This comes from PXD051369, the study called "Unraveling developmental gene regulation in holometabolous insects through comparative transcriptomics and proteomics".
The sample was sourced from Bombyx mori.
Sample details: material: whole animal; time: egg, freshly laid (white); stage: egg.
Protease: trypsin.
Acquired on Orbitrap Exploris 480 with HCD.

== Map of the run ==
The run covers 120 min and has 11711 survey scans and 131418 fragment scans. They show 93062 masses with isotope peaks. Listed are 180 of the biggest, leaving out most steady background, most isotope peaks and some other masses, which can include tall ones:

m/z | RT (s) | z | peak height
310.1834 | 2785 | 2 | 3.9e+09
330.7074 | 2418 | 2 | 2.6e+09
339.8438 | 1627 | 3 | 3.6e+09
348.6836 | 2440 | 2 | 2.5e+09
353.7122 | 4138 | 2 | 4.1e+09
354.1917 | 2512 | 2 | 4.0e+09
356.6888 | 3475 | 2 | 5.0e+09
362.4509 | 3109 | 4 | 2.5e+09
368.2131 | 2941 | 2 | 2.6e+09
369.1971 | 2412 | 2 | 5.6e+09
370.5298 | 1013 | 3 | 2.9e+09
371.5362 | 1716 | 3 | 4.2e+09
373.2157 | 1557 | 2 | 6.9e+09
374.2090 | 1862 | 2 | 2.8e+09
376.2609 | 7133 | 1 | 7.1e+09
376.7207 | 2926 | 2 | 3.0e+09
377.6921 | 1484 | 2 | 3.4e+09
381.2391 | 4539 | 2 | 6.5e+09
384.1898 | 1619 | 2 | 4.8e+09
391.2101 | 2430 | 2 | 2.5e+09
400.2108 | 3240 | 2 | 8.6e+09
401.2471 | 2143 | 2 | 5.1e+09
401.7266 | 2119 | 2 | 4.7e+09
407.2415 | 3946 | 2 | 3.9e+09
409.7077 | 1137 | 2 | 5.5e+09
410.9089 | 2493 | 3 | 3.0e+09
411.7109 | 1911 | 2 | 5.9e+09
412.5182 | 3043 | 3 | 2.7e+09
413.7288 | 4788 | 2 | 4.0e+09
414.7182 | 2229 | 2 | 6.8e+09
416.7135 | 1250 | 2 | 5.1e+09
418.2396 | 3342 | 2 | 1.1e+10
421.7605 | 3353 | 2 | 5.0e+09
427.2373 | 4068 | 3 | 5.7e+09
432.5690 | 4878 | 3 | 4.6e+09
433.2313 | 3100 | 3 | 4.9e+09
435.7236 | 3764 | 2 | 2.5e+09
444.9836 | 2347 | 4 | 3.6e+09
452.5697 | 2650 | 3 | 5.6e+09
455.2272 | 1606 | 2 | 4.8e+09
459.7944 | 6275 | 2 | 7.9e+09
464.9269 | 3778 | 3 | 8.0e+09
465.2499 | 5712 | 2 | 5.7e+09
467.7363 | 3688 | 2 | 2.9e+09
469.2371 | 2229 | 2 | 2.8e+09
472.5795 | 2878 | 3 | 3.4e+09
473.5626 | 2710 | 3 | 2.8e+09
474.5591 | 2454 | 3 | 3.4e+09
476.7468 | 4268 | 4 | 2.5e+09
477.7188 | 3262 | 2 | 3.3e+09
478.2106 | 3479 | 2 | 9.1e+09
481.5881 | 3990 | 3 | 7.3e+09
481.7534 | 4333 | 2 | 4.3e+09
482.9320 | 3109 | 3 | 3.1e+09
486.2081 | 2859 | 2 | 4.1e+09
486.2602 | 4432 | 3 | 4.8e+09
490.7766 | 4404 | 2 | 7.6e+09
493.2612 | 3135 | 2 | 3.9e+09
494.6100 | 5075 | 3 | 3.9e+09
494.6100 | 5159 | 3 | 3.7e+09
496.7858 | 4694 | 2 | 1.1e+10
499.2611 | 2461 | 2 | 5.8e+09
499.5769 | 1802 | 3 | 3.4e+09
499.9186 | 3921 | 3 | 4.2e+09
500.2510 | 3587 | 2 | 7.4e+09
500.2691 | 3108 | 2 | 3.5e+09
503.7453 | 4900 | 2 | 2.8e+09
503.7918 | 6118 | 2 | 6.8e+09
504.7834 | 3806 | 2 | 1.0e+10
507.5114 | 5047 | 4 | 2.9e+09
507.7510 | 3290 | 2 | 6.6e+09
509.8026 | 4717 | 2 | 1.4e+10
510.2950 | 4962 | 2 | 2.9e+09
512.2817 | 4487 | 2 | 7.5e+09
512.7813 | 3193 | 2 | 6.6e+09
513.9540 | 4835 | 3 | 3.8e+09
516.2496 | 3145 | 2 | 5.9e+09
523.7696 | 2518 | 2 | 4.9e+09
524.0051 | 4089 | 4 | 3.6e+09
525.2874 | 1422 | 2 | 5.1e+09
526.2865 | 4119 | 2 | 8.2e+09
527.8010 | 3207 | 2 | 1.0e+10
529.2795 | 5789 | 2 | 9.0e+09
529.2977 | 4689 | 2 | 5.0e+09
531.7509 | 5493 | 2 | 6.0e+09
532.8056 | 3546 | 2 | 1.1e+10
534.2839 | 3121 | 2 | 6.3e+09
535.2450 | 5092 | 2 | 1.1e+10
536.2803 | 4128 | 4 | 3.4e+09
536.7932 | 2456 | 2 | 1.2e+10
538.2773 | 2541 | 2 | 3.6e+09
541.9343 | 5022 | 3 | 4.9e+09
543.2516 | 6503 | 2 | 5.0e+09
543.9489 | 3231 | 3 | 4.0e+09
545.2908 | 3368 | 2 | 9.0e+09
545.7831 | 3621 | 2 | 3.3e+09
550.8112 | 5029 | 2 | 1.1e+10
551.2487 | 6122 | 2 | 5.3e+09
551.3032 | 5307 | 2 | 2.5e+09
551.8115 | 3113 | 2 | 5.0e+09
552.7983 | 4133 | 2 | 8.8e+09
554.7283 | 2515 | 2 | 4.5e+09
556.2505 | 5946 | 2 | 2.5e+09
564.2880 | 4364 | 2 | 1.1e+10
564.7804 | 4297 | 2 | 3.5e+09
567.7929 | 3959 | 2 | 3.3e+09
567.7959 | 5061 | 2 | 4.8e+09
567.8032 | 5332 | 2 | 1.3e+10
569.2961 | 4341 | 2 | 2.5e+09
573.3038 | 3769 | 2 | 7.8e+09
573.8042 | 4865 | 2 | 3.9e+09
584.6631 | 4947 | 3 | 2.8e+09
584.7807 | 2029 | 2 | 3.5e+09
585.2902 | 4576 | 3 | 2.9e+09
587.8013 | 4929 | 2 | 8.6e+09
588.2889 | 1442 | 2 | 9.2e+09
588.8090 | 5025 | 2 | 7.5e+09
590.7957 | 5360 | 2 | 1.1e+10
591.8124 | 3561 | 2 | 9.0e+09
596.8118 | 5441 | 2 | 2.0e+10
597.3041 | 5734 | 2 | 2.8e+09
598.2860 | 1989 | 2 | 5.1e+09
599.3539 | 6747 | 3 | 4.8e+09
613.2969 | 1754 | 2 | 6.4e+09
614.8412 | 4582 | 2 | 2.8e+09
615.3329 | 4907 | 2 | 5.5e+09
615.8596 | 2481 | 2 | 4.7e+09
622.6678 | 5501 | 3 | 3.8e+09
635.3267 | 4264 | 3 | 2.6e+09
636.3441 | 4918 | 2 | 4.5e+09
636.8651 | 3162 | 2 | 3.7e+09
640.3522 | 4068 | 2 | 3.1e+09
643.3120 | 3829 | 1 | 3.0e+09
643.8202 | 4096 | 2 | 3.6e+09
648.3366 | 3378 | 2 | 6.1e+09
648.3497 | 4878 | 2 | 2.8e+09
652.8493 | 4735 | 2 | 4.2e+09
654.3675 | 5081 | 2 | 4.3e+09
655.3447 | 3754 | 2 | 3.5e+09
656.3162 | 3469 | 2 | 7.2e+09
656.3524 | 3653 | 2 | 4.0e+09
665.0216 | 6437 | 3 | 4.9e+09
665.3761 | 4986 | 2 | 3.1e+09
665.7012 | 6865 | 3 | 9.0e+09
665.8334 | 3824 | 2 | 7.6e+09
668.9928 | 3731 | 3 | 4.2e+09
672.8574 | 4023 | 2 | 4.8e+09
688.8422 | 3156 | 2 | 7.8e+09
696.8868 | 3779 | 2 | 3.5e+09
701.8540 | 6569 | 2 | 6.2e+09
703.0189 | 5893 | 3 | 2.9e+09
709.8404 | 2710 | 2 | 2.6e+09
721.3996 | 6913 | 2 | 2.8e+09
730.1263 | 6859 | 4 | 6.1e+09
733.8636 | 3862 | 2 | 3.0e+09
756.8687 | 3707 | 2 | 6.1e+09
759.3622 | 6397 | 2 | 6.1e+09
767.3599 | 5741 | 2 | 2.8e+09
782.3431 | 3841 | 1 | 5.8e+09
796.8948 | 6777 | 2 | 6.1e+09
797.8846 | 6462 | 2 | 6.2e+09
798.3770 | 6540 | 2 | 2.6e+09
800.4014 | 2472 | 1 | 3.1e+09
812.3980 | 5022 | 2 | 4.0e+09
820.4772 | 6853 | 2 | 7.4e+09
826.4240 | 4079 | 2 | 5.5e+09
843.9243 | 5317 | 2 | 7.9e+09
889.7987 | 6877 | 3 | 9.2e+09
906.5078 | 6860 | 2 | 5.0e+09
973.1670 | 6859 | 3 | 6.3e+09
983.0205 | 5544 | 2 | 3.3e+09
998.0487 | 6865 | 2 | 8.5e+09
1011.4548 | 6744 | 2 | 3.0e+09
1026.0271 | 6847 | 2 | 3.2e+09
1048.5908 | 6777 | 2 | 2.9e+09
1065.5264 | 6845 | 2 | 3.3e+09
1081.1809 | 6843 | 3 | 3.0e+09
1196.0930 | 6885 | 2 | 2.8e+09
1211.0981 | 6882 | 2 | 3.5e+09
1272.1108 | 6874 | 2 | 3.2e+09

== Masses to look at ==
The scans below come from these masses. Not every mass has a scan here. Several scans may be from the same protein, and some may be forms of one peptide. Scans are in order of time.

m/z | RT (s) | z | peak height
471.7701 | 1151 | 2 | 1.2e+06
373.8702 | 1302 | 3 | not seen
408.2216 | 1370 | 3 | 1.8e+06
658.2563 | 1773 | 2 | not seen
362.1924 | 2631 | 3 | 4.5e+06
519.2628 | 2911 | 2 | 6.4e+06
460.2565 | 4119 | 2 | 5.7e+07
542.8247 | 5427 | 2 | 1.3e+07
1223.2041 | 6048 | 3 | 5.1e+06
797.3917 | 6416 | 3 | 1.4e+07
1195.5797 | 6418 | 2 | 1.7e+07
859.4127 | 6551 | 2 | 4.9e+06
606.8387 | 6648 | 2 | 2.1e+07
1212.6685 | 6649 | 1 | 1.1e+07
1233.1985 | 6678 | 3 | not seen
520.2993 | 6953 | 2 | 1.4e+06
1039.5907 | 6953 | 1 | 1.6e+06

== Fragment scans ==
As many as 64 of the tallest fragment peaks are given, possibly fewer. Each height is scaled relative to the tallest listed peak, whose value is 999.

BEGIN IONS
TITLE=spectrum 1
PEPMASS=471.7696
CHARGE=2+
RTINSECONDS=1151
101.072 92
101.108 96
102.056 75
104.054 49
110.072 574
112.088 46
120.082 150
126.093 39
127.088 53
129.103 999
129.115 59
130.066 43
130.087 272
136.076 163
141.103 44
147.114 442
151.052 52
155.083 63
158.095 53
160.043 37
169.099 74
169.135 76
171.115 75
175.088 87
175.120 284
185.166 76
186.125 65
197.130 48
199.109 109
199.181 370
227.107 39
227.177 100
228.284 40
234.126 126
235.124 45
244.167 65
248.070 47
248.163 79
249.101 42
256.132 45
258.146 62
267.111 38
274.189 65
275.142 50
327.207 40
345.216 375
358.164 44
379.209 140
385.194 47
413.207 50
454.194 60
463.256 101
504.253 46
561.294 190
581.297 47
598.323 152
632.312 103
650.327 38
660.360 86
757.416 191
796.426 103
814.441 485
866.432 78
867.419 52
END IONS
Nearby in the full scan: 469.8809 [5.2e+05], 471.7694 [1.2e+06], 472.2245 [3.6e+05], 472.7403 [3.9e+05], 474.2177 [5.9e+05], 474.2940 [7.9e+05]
Putative peptide: KGPVSEPTK (99%)
Matched peaks: y(1) 147.114, y(2) 248.163, y(3) 345.216, y(5) 561.294, y(6) 660.360, y(7) 757.416, y(7)++ 379.209, y(8) 814.441, b(2) 186.125, b(6) 598.323, b(8) 796.426, y(1)-H2O 129.103, y(1)-NH3 130.087, y(3)-H2O 327.207, b(2)-NH3 169.099, b(6)-NH3 581.297, a(1) 101.108, parent-NH3++ 463.256, internal PVSE 413.207, immonium E 102.056

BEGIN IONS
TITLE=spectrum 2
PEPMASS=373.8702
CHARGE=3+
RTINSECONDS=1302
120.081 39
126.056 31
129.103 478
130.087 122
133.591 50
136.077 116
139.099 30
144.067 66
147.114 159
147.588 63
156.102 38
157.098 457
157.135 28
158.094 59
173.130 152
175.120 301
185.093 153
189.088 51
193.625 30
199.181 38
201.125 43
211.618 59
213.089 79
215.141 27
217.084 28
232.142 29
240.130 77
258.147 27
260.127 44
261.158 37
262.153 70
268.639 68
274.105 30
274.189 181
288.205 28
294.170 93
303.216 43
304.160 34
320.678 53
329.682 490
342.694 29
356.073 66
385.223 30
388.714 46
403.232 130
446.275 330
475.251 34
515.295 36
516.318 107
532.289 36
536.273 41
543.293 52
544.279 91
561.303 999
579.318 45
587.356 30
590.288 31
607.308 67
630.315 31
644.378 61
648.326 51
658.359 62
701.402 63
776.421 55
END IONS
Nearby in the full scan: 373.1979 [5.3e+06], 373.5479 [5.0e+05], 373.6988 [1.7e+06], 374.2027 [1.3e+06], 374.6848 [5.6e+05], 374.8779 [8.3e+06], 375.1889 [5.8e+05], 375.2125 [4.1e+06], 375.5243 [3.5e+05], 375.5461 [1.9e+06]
Putative peptide: (+42.01)-TSIKEDEKK (65%)
Matched peaks: y(1) 147.114, y(5) 648.326, y(6) 776.421, y(6)++ 388.714, b(1) 144.067, y(1)-H2O 129.103, y(1)-NH3 130.087, y(3)-H2O++ 193.625, y(5)-H2O 630.315, b(2)-H2O 213.089

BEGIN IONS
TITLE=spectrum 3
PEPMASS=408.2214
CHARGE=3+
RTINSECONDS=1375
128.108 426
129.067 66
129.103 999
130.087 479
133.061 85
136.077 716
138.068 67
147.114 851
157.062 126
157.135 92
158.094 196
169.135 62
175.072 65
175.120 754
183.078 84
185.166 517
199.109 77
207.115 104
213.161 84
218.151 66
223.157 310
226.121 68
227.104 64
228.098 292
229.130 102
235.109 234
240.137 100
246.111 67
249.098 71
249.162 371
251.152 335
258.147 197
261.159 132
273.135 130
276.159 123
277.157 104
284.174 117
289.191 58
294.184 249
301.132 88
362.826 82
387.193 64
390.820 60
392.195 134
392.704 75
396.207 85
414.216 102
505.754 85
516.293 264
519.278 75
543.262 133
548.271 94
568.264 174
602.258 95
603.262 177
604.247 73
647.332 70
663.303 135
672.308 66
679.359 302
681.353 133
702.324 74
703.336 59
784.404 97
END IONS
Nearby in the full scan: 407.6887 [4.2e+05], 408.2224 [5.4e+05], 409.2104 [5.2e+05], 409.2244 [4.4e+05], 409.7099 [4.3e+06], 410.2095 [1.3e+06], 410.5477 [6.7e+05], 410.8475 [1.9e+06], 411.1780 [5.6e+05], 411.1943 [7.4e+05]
Putative peptide: IVPEHQTEAAK (99%)
Matched peaks: y(1) 147.114, y(2) 218.151, y(3) 289.191, y(5) 519.278, y(6) 647.332, y(7) 784.404, y(7)++ 392.704, y(9)++ 505.754, b(2) 213.161, y(1)-H2O 129.103, y(1)-NH3 130.087, a(2) 185.166

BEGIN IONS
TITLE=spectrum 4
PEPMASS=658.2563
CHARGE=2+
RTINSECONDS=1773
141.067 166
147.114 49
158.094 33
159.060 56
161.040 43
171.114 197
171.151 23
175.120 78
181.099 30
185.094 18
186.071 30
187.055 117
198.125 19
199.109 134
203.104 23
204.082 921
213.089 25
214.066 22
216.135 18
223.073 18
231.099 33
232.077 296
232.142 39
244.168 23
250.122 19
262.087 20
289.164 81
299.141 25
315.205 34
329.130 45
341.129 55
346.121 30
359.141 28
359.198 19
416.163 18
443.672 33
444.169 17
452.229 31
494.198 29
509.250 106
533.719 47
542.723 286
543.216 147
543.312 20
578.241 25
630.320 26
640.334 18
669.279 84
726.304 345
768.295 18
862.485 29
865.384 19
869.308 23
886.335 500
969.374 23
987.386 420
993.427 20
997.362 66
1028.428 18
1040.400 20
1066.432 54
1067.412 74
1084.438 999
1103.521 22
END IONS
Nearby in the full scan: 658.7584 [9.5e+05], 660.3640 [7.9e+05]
Putative peptide: C(+57.02)APTC(+57.02)GC(+57.02)GYGGR (99%)
Matched peaks: y(1) 175.120, y(2) 232.142, y(3) 289.164, y(4) 452.229, y(5) 509.250, y(6) 669.279, y(7) 726.304, y(8) 886.335, y(8)++ 443.672, y(9) 987.386, y(9)++ 494.198, y(10) 1084.438, y(10)++ 542.723, y(11)++ 578.241, b(2) 232.077, b(3) 329.130, y(1)-NH3 158.094, y(8)-NH3 869.308, y(9)-H2O 969.374, y(10)-H2O 1066.432, y(10)-NH3 1067.412, y(10)-H2O++ 533.719, b(2)-H2O 214.066, a(2) 204.082, internal PT-CO 171.114, internal PT-H2O 181.099, internal PT 199.109, internal TC(+57.02) 262.087, internal PTC(+57.02)-H2O 341.129, internal PTC(+57.02) 359.141, internal PTC(+57.02)G 416.163

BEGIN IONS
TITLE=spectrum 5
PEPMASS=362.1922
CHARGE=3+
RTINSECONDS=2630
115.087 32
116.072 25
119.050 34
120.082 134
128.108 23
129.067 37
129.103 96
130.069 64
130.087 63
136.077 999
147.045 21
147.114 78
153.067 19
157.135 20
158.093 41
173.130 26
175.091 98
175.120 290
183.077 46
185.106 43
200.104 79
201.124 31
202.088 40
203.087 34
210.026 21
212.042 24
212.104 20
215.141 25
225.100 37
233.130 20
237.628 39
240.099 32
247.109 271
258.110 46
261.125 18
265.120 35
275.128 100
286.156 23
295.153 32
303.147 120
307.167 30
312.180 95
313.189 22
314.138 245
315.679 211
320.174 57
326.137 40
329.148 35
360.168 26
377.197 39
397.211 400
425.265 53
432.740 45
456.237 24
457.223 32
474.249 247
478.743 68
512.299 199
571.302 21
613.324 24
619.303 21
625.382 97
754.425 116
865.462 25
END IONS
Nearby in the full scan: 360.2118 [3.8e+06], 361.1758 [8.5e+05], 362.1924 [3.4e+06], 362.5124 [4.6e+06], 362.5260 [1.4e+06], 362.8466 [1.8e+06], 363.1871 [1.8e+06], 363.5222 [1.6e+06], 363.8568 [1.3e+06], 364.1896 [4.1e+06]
Putative peptide: MAQEISIHR (99%)
Matched peaks: y(1) 175.120, y(2) 312.180, y(3) 425.265, y(4) 512.299, y(5) 625.382, y(6) 754.425, b(2) 203.087, y(1)-NH3 158.093, y(2)-NH3 295.153, y(7)-NH3 865.462, y(7)-H2O++ 432.740, a(2) 175.091, a(3) 303.147, internal AQE 329.148

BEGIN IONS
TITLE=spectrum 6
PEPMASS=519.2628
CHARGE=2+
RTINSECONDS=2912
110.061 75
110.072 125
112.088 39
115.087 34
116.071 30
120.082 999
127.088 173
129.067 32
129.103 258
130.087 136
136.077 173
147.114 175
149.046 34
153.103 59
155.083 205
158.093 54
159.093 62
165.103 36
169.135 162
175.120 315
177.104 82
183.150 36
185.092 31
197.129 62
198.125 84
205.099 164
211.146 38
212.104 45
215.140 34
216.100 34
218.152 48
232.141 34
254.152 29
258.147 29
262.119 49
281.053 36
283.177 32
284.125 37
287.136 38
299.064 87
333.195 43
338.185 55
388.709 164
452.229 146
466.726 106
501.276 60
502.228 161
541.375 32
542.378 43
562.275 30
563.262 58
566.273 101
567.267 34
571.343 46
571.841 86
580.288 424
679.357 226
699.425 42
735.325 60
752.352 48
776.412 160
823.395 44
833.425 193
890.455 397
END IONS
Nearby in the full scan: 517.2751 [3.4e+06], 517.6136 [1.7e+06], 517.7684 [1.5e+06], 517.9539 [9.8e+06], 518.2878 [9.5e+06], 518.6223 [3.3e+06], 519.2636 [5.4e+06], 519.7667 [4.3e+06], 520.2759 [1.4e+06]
Putative peptide: FGGPVQNYR (99%)
Matched peaks: y(1) 175.120, y(2) 338.185, y(3) 452.229, y(4) 580.288, y(5) 679.357, y(6) 776.412, y(6)++ 388.709, y(8) 890.455, b(2) 205.099, b(3) 262.119, y(1)-NH3 158.093, y(4)-H2O 562.275, y(4)-NH3 563.262, a(2) 177.104, internal GP-CO 127.088, internal GP 155.083, internal PV-CO 169.135, internal PV 197.129, internal GGP 212.104, internal GPV 254.152, immonium R-NH3 112.088, immonium F 120.082, immonium Y 136.077

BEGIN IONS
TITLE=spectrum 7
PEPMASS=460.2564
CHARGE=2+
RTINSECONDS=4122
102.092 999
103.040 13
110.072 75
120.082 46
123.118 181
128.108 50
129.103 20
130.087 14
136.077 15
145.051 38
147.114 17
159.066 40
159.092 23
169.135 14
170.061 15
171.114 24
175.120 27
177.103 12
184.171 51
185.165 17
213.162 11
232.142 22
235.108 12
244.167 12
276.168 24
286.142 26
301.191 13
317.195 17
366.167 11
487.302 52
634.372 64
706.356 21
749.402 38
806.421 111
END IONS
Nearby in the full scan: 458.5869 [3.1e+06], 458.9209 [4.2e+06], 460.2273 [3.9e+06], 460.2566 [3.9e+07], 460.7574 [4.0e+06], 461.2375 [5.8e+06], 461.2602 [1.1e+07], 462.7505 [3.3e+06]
Putative peptide: IGDFGLAAR (99%)
Matched peaks: y(1) 175.120, y(3) 317.195, y(5) 487.302, y(6) 634.372, y(7) 749.402, y(8) 806.421, b(2) 171.114, b(3) 286.142, immonium F 120.082

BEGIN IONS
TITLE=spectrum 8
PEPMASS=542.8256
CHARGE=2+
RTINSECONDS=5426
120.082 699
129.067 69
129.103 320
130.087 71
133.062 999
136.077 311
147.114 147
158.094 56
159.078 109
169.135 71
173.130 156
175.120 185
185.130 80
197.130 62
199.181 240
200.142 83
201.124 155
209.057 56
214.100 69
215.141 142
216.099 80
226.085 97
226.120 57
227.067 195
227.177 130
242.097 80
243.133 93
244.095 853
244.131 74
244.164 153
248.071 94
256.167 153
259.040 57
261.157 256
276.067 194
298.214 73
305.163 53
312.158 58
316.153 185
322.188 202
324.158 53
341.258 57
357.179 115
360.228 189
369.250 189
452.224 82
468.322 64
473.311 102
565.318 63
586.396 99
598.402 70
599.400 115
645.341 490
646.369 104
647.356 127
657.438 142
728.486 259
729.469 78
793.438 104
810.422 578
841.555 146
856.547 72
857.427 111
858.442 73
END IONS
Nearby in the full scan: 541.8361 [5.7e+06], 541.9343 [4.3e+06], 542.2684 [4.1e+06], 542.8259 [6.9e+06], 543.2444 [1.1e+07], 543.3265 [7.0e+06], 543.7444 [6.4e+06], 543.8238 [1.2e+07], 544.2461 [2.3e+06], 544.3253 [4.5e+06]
Putative peptide: DQLAALLVNK (99%)
Matched peaks: y(1) 147.114, y(2) 261.157, y(3) 360.228, y(4) 473.311, y(5) 586.396, y(6) 657.438, y(8) 841.555, b(2) 244.095, b(3) 357.179, y(1)-H2O 129.103, y(1)-NH3 130.087, y(2)-NH3 244.131, b(2)-H2O 226.085, b(2)-NH3 227.067, a(2) 216.099, internal LAA 256.167, internal ALL 298.214, internal LAAL 369.250

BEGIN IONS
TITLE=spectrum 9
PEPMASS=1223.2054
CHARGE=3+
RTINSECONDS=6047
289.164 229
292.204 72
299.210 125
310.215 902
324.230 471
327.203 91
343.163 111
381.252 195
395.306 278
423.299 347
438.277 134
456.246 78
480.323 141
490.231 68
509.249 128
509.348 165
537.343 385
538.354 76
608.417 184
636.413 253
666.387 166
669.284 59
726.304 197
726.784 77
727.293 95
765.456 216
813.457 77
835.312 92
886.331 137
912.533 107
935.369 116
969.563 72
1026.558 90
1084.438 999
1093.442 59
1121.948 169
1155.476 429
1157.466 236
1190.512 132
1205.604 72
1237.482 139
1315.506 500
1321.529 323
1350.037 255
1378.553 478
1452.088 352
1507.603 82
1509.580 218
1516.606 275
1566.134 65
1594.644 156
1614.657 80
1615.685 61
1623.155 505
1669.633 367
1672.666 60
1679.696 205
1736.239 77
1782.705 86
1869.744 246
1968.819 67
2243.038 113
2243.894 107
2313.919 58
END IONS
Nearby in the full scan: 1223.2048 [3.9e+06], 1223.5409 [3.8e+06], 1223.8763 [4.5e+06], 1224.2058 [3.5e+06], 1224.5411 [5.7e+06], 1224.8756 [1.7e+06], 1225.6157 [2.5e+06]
Relative to scan 4, this peptide measures about 2352.10 Da heavier. The peaks in common include that scan's y(3), y(5), y(6), y(7), y(8) and y(10).
Putative peptide: VPIIGGVEFGGPAC(+57.02)AGGC(+57.02)VSIC(+57.02)GHC(+57.02)APTC(+57.02)GC(+57.02)GYGGR (99%)
Matched peaks: y(3) 289.164, y(5) 509.249, y(6) 669.284, y(7) 726.304, y(8) 886.331, y(10) 1084.438, y(11) 1155.476, y(12) 1315.506, y(13)++ 726.784, y(14) 1509.580, y(15) 1669.633, y(15)++ 835.312, y(16) 1782.705, y(17) 1869.744, y(17)++ 935.369, y(18) 1968.819, y(20)++ 1093.442, y(21)++ 1121.948, y(22) 2313.919, y(22)++ 1157.466, y(23)++ 1237.482, y(25)++ 1321.529, y(26)++ 1350.037, y(27)++ 1378.553, y(28)++ 1452.088, y(29)++ 1516.606, y(30)++ 1566.134, y(31)++ 1594.644, y(32)++ 1623.155, y(33)++ 1679.696, y(34)++ 1736.239, b(3) 310.215, b(4) 423.299, b(5) 480.323, b(6) 537.343, b(7) 636.413, b(8) 765.456, b(9) 912.533, b(10) 969.563, b(11) 1026.558, y(29)-H2O++ 1507.603, y(32)-NH3++ 1614.657, b(3)-H2O 292.204, a(4) 395.306, a(6) 509.348, a(7) 608.417, internal PII 324.230, internal IGGV 327.203, internal GGVE 343.163, internal PIIG 381.252, internal PIIGG 438.277

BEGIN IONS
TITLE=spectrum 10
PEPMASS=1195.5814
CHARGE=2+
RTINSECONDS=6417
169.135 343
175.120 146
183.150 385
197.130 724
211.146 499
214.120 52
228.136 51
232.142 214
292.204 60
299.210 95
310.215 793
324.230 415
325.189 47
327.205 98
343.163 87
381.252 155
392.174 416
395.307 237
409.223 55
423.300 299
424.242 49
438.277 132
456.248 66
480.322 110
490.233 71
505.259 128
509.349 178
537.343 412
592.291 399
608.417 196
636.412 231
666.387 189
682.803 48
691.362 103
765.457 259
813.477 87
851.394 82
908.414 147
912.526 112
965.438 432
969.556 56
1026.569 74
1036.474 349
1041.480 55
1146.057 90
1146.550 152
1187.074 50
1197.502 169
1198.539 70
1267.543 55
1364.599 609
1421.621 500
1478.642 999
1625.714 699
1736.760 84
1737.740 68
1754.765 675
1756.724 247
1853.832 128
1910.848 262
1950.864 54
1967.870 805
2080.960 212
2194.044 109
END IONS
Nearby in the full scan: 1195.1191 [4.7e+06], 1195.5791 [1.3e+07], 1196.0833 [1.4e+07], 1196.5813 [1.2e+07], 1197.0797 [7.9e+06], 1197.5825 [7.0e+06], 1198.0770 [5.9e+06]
Putative peptide: VPIIGGVEFGGPAC(+57.02)AGGC(+57.02)VSIC(+57.02)GR (99%)
Matched peaks: y(1) 175.120, y(2) 232.142, y(3) 392.174, y(4) 505.259, y(5) 592.291, y(6) 691.362, y(7) 851.394, y(8) 908.414, y(9) 965.438, y(10) 1036.474, y(12) 1267.543, y(13) 1364.599, y(13)++ 682.803, y(14) 1421.621, y(15) 1478.642, y(16) 1625.714, y(17) 1754.765, y(18) 1853.832, y(19) 1910.848, y(20) 1967.870, y(21) 2080.960, y(22) 2194.044, y(23)++ 1146.057, b(2) 197.130, b(3) 310.215, b(4) 423.300, b(5) 480.322, b(6) 537.343, b(7) 636.412, b(8) 765.457, b(9) 912.526, b(10) 969.556, b(11) 1026.569, y(17)-NH3 1737.740, b(3)-H2O 292.204, a(2) 169.135, a(4) 395.307, a(6) 509.349, a(7) 608.417, parent-NH3++ 1187.074, internal PI-CO 183.150, internal PI 211.146, internal GGV 214.120, internal IGG 228.136, internal PII 324.230, internal IGGV 327.205, internal GGVE 343.163, internal PIIG 381.252, internal PIIGG 438.277, y(23)++ isotope 1146.550

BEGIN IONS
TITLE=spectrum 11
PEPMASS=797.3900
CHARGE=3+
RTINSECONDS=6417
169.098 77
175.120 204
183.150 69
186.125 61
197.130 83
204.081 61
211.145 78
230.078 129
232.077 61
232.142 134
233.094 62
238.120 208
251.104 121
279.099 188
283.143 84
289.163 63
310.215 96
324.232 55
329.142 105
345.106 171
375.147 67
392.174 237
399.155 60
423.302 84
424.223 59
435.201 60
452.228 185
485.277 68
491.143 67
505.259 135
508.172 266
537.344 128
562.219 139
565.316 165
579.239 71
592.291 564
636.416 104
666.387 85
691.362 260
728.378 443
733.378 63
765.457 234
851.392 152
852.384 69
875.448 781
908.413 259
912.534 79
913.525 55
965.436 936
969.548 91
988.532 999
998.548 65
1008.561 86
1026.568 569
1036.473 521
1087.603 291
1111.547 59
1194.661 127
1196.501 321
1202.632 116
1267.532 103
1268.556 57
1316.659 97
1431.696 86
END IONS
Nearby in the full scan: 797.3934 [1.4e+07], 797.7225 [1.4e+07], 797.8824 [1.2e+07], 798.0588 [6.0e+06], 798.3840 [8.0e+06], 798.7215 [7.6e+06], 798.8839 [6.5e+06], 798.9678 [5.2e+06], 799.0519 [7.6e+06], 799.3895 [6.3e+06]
The same neutral mass as scan 10, in a different charge state and at about the same time. Shared peaks include scan 10's y(4), y(5), y(6), y(7), y(8), y(9), y(10) and y(12).
Putative peptide: VPIIGGVEFGGPAC(+57.02)AGGC(+57.02)VSIC(+57.02)GR (99%)
Matched peaks: y(1) 175.120, y(2) 232.142, y(3) 392.174, y(4) 505.259, y(5) 592.291, y(6) 691.362, y(7) 851.392, y(8) 908.413, y(9) 965.436, y(10) 1036.473, y(11) 1196.501, y(12) 1267.532, b(2) 197.130, b(3) 310.215, b(4) 423.302, b(6) 537.344, b(7) 636.416, b(8) 765.457, b(9) 912.534, b(10) 969.548, b(11) 1026.568, b(13) 1194.661, y(3)-NH3 375.147, b(11)-H2O 1008.561, internal PA 169.098, internal PI-CO 183.150, internal AC(+57.02)-CO 204.081, internal PI 211.145, internal AC(+57.02) 232.077, internal GGPA 283.143, internal PII 324.232
Another precursor seems to contribute: YDNDVLFYIYNR, 2+, precursor 797.88. Ions: b(2) 279.099, y(2) 289.163, y(3) 452.228, b(4) 508.172, y(4) 565.316, y(5) 728.378, y(6) 875.448, y(7) 988.532, y(8) 1087.603, y(9) 1202.632, y(11) 1431.696

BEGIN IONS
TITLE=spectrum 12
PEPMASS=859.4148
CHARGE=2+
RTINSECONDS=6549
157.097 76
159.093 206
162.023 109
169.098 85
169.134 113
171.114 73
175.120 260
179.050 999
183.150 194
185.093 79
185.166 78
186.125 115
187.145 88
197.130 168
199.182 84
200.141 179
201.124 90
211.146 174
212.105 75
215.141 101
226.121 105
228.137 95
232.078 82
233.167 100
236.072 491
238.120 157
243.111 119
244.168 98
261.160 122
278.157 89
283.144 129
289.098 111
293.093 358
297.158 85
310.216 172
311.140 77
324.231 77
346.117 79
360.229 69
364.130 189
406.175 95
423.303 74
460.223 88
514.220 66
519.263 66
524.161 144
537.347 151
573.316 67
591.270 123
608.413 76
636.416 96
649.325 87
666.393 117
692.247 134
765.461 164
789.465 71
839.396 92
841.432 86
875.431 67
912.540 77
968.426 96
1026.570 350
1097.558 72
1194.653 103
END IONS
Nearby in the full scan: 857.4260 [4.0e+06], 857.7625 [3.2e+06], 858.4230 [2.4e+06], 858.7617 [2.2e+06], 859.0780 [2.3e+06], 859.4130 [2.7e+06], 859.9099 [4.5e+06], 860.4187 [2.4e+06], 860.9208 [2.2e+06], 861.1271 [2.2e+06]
Relative to scan 11, this peptide measures about 672.33 Da lighter. Shared peaks include scan 11's b(3), b(4), b(6), b(7), b(8), b(9), b(11) and b(13). Moved by the same mass: that scan's y(10) to 364.130 (y(4) here), y(11) to 524.161 (y(5) here).
Putative peptide: VPIIGGVEFGGPAC(+57.02)AGGC(+57.02) (99%)
Matched peaks: y(1) 179.050, y(2) 236.072, y(3) 293.093, y(4) 364.130, y(5) 524.161, y(7) 692.247, b(2) 197.130, b(3) 310.216, b(4) 423.303, b(6) 537.347, b(7) 636.416, b(8) 765.461, b(9) 912.540, b(11) 1026.570, b(13) 1194.653, a(2) 169.134, a(7) 608.413, internal GV 157.097, internal PA 169.098, internal IG 171.114, internal PI-CO 183.150, internal PI 211.146, internal GGP 212.105, internal GPA 226.121, internal IGG 228.137, internal AC(+57.02) 232.078, internal GGPA 283.144, internal C(+57.02)AG 289.098, internal PII 324.231

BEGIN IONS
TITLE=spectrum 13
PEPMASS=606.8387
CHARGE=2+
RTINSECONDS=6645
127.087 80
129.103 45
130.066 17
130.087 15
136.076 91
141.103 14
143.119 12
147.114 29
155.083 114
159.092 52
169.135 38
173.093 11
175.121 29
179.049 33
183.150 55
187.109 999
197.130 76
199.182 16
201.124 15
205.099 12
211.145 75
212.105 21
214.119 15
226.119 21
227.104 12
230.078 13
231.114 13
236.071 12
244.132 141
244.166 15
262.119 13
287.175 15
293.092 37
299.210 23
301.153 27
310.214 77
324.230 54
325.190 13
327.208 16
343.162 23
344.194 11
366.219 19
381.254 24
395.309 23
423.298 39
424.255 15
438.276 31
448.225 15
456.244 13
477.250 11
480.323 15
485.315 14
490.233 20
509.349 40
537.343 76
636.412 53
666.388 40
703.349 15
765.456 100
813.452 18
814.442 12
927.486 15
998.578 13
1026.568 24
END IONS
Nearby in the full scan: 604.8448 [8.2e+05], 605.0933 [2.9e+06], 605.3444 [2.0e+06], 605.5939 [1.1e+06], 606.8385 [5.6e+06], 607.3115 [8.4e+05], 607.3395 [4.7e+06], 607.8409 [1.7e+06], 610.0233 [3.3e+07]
Against scan 12, the neutral mass is about 505.15 Da lighter. Recurring here: scan 12's b(2), b(3), b(4), b(6), b(7), b(8) and b(11).
Putative peptide: VPIIGGVEFGGPA (99%)
Matched peaks: y(2) 187.109, y(3) 244.132, y(4) 301.153, y(5) 448.225, b(2) 197.130, b(3) 310.214, b(4) 423.298, b(5) 480.323, b(6) 537.343, b(7) 636.412, b(8) 765.456, b(11) 1026.568, y(3)-H2O 226.119, a(2) 169.135, a(6) 509.349, a(11) 998.578, internal GP-CO 127.087, internal GP 155.083, internal PI-CO 183.150, internal FG 205.099, internal PI 211.145, internal GGP 212.105, internal GGV 214.119, internal FGG 262.119, internal PII 324.230, internal GGVE 343.162, internal PIIG 381.254, internal PIIGG 438.276

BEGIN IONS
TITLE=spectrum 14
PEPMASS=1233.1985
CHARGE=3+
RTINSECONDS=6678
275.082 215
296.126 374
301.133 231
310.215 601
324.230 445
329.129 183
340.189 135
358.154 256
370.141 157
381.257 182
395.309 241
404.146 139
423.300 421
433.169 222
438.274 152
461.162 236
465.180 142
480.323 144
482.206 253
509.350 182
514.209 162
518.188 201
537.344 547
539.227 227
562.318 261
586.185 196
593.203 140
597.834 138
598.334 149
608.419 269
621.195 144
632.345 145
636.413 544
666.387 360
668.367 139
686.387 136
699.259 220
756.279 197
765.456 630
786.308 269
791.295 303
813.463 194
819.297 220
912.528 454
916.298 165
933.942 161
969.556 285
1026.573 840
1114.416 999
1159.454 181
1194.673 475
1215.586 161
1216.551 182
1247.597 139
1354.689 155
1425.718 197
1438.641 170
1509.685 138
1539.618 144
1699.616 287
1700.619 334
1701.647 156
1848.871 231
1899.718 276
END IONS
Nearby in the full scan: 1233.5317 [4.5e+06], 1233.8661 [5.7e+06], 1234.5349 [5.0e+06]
Relative to scan 12, this peptide measures about 1979.76 Da heavier. Shared peaks include scan 12's b(3), b(4), b(6), b(7), b(8), b(9), b(11) and b(13).
Putative peptide: VPIIGGVEFGGPAC(+57.02)AGGC(+57.02)VSIC(+57.02)GHC(+57.02)APTC(+57.02)GC(+57.02)GWGGY (99%)
Matched peaks: y(3) 296.126, y(4) 482.206, y(5) 539.227, y(6) 699.259, y(7) 756.279, y(10) 1114.416, y(15) 1699.616, y(17) 1899.718, b(3) 310.215, b(4) 423.300, b(5) 480.323, b(6) 537.344, b(7) 636.413, b(8) 765.456, b(9) 912.528, b(10) 969.556, b(11) 1026.573, b(13) 1194.673, b(14) 1354.689, b(15) 1425.718, a(6) 509.350, a(7) 608.419, internal GGC(+57.02) 275.082, internal GWG 301.133, internal PII 324.230, internal PAC(+57.02) 329.129, internal GWGG 358.154, internal PIIGG 438.274, internal GC(+57.02)GW 461.162, internal PAC(+57.02)AGG 514.209, y(15) isotope 1700.619

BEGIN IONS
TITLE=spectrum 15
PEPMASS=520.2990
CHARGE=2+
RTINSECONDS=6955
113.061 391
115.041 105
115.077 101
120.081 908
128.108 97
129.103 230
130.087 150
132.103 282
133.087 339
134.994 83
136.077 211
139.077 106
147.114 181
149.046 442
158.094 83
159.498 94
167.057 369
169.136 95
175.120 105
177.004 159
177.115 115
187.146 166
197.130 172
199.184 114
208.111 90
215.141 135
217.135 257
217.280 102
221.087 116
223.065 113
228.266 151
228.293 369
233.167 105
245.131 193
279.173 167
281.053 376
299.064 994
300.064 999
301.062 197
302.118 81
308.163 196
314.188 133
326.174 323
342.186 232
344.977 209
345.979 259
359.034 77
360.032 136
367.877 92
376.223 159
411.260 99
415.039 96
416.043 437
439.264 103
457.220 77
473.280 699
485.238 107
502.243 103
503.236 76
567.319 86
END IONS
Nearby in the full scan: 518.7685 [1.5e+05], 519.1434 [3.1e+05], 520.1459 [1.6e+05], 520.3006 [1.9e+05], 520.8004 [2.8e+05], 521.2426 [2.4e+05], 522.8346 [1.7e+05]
Putative peptide: (-17.03)-QITLQPPFL (99%)
Matched peaks: y(1) 132.103, y(2) 279.173, y(3) 376.223, y(4) 473.280, b(3) 326.174, b(5) 567.319, b(3)-H2O 308.163, a(2) 197.130, internal PPF 342.186, immonium F 120.081

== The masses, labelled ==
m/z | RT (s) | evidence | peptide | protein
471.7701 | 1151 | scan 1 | KGPVSEPTK | Uncharacterized protein (A0A8R1WHE0)
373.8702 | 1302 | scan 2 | (+42.01)-TSIKEDEKK (uncertain) | polo kinase (A0A8R2M121), if the peptide is right
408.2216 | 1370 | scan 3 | IVPEHQTEAAK | Uncharacterized protein (A0A8R1WHE0)
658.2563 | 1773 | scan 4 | C(+57.02)APTC(+57.02)GC(+57.02)GYGGR | a variant or close relative of BmCho-73
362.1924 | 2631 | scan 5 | MAQEISIHR | polo kinase (A0A8R2M121)
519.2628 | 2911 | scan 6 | FGGPVQNYR | Uncharacterized protein (A0A8R1WLT7)
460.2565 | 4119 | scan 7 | IGDFGLAAR | polo kinase (A0A8R2M121)
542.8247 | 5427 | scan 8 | DQLAALLVNK | polo kinase (A0A8R2M121)
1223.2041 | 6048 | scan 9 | VPIIGGVEFGGPAC(+57.02)AGGC(+57.02)VSIC(+57.02)GHC(+57.02)APTC(+57.02)GC(+57.02)GYGGR | a variant or close relative of BmCho-73
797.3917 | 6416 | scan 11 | VPIIGGVEFGGPAC(+57.02)AGGC(+57.02)VSIC(+57.02)GR | BmCho-73
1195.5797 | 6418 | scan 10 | VPIIGGVEFGGPAC(+57.02)AGGC(+57.02)VSIC(+57.02)GR | BmCho-73
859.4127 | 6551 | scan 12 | VPIIGGVEFGGPAC(+57.02)AGGC(+57.02) | BmCho-73
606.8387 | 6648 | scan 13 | VPIIGGVEFGGPA | BmCho-73
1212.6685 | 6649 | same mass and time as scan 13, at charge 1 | VPIIGGVEFGGPA | BmCho-73
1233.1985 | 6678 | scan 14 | VPIIGGVEFGGPAC(+57.02)AGGC(+57.02)VSIC(+57.02)GHC(+57.02)APTC(+57.02)GC(+57.02)GWGGY | a variant or close relative of BmCho-73
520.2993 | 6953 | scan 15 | (-17.03)-QITLQPPFL | Uncharacterized protein (A0A8R1WLT7)
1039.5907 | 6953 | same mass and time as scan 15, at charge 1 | (-17.03)-QITLQPPFL | Uncharacterized protein (A0A8R1WLT7)

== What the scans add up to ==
- Scans 1 and 3: 2 peptides of Uncharacterized protein (101735445, A0A8R1WHE0). These scans cover residues 120-139 of its 217 residues.
- Scans 4, 9, 10, 11, 12, 13 and 14: 6 peptides of Chorion class A (BmCho-73, A0A0K2S3L8) or of its close relatives.
- Scans 5, 7 and 8: 3 peptides of polo kinase (101740671, A0A8R2M121). These scans cover residues 70-78, 164-172 and 390-399 of its 606 residues. Scan 2 may belong here too.
- Scans 6 and 15: 2 peptides of Uncharacterized protein (A0A8R1WLT7). These scans cover residues 143-151 and 386-394 of its 394 residues.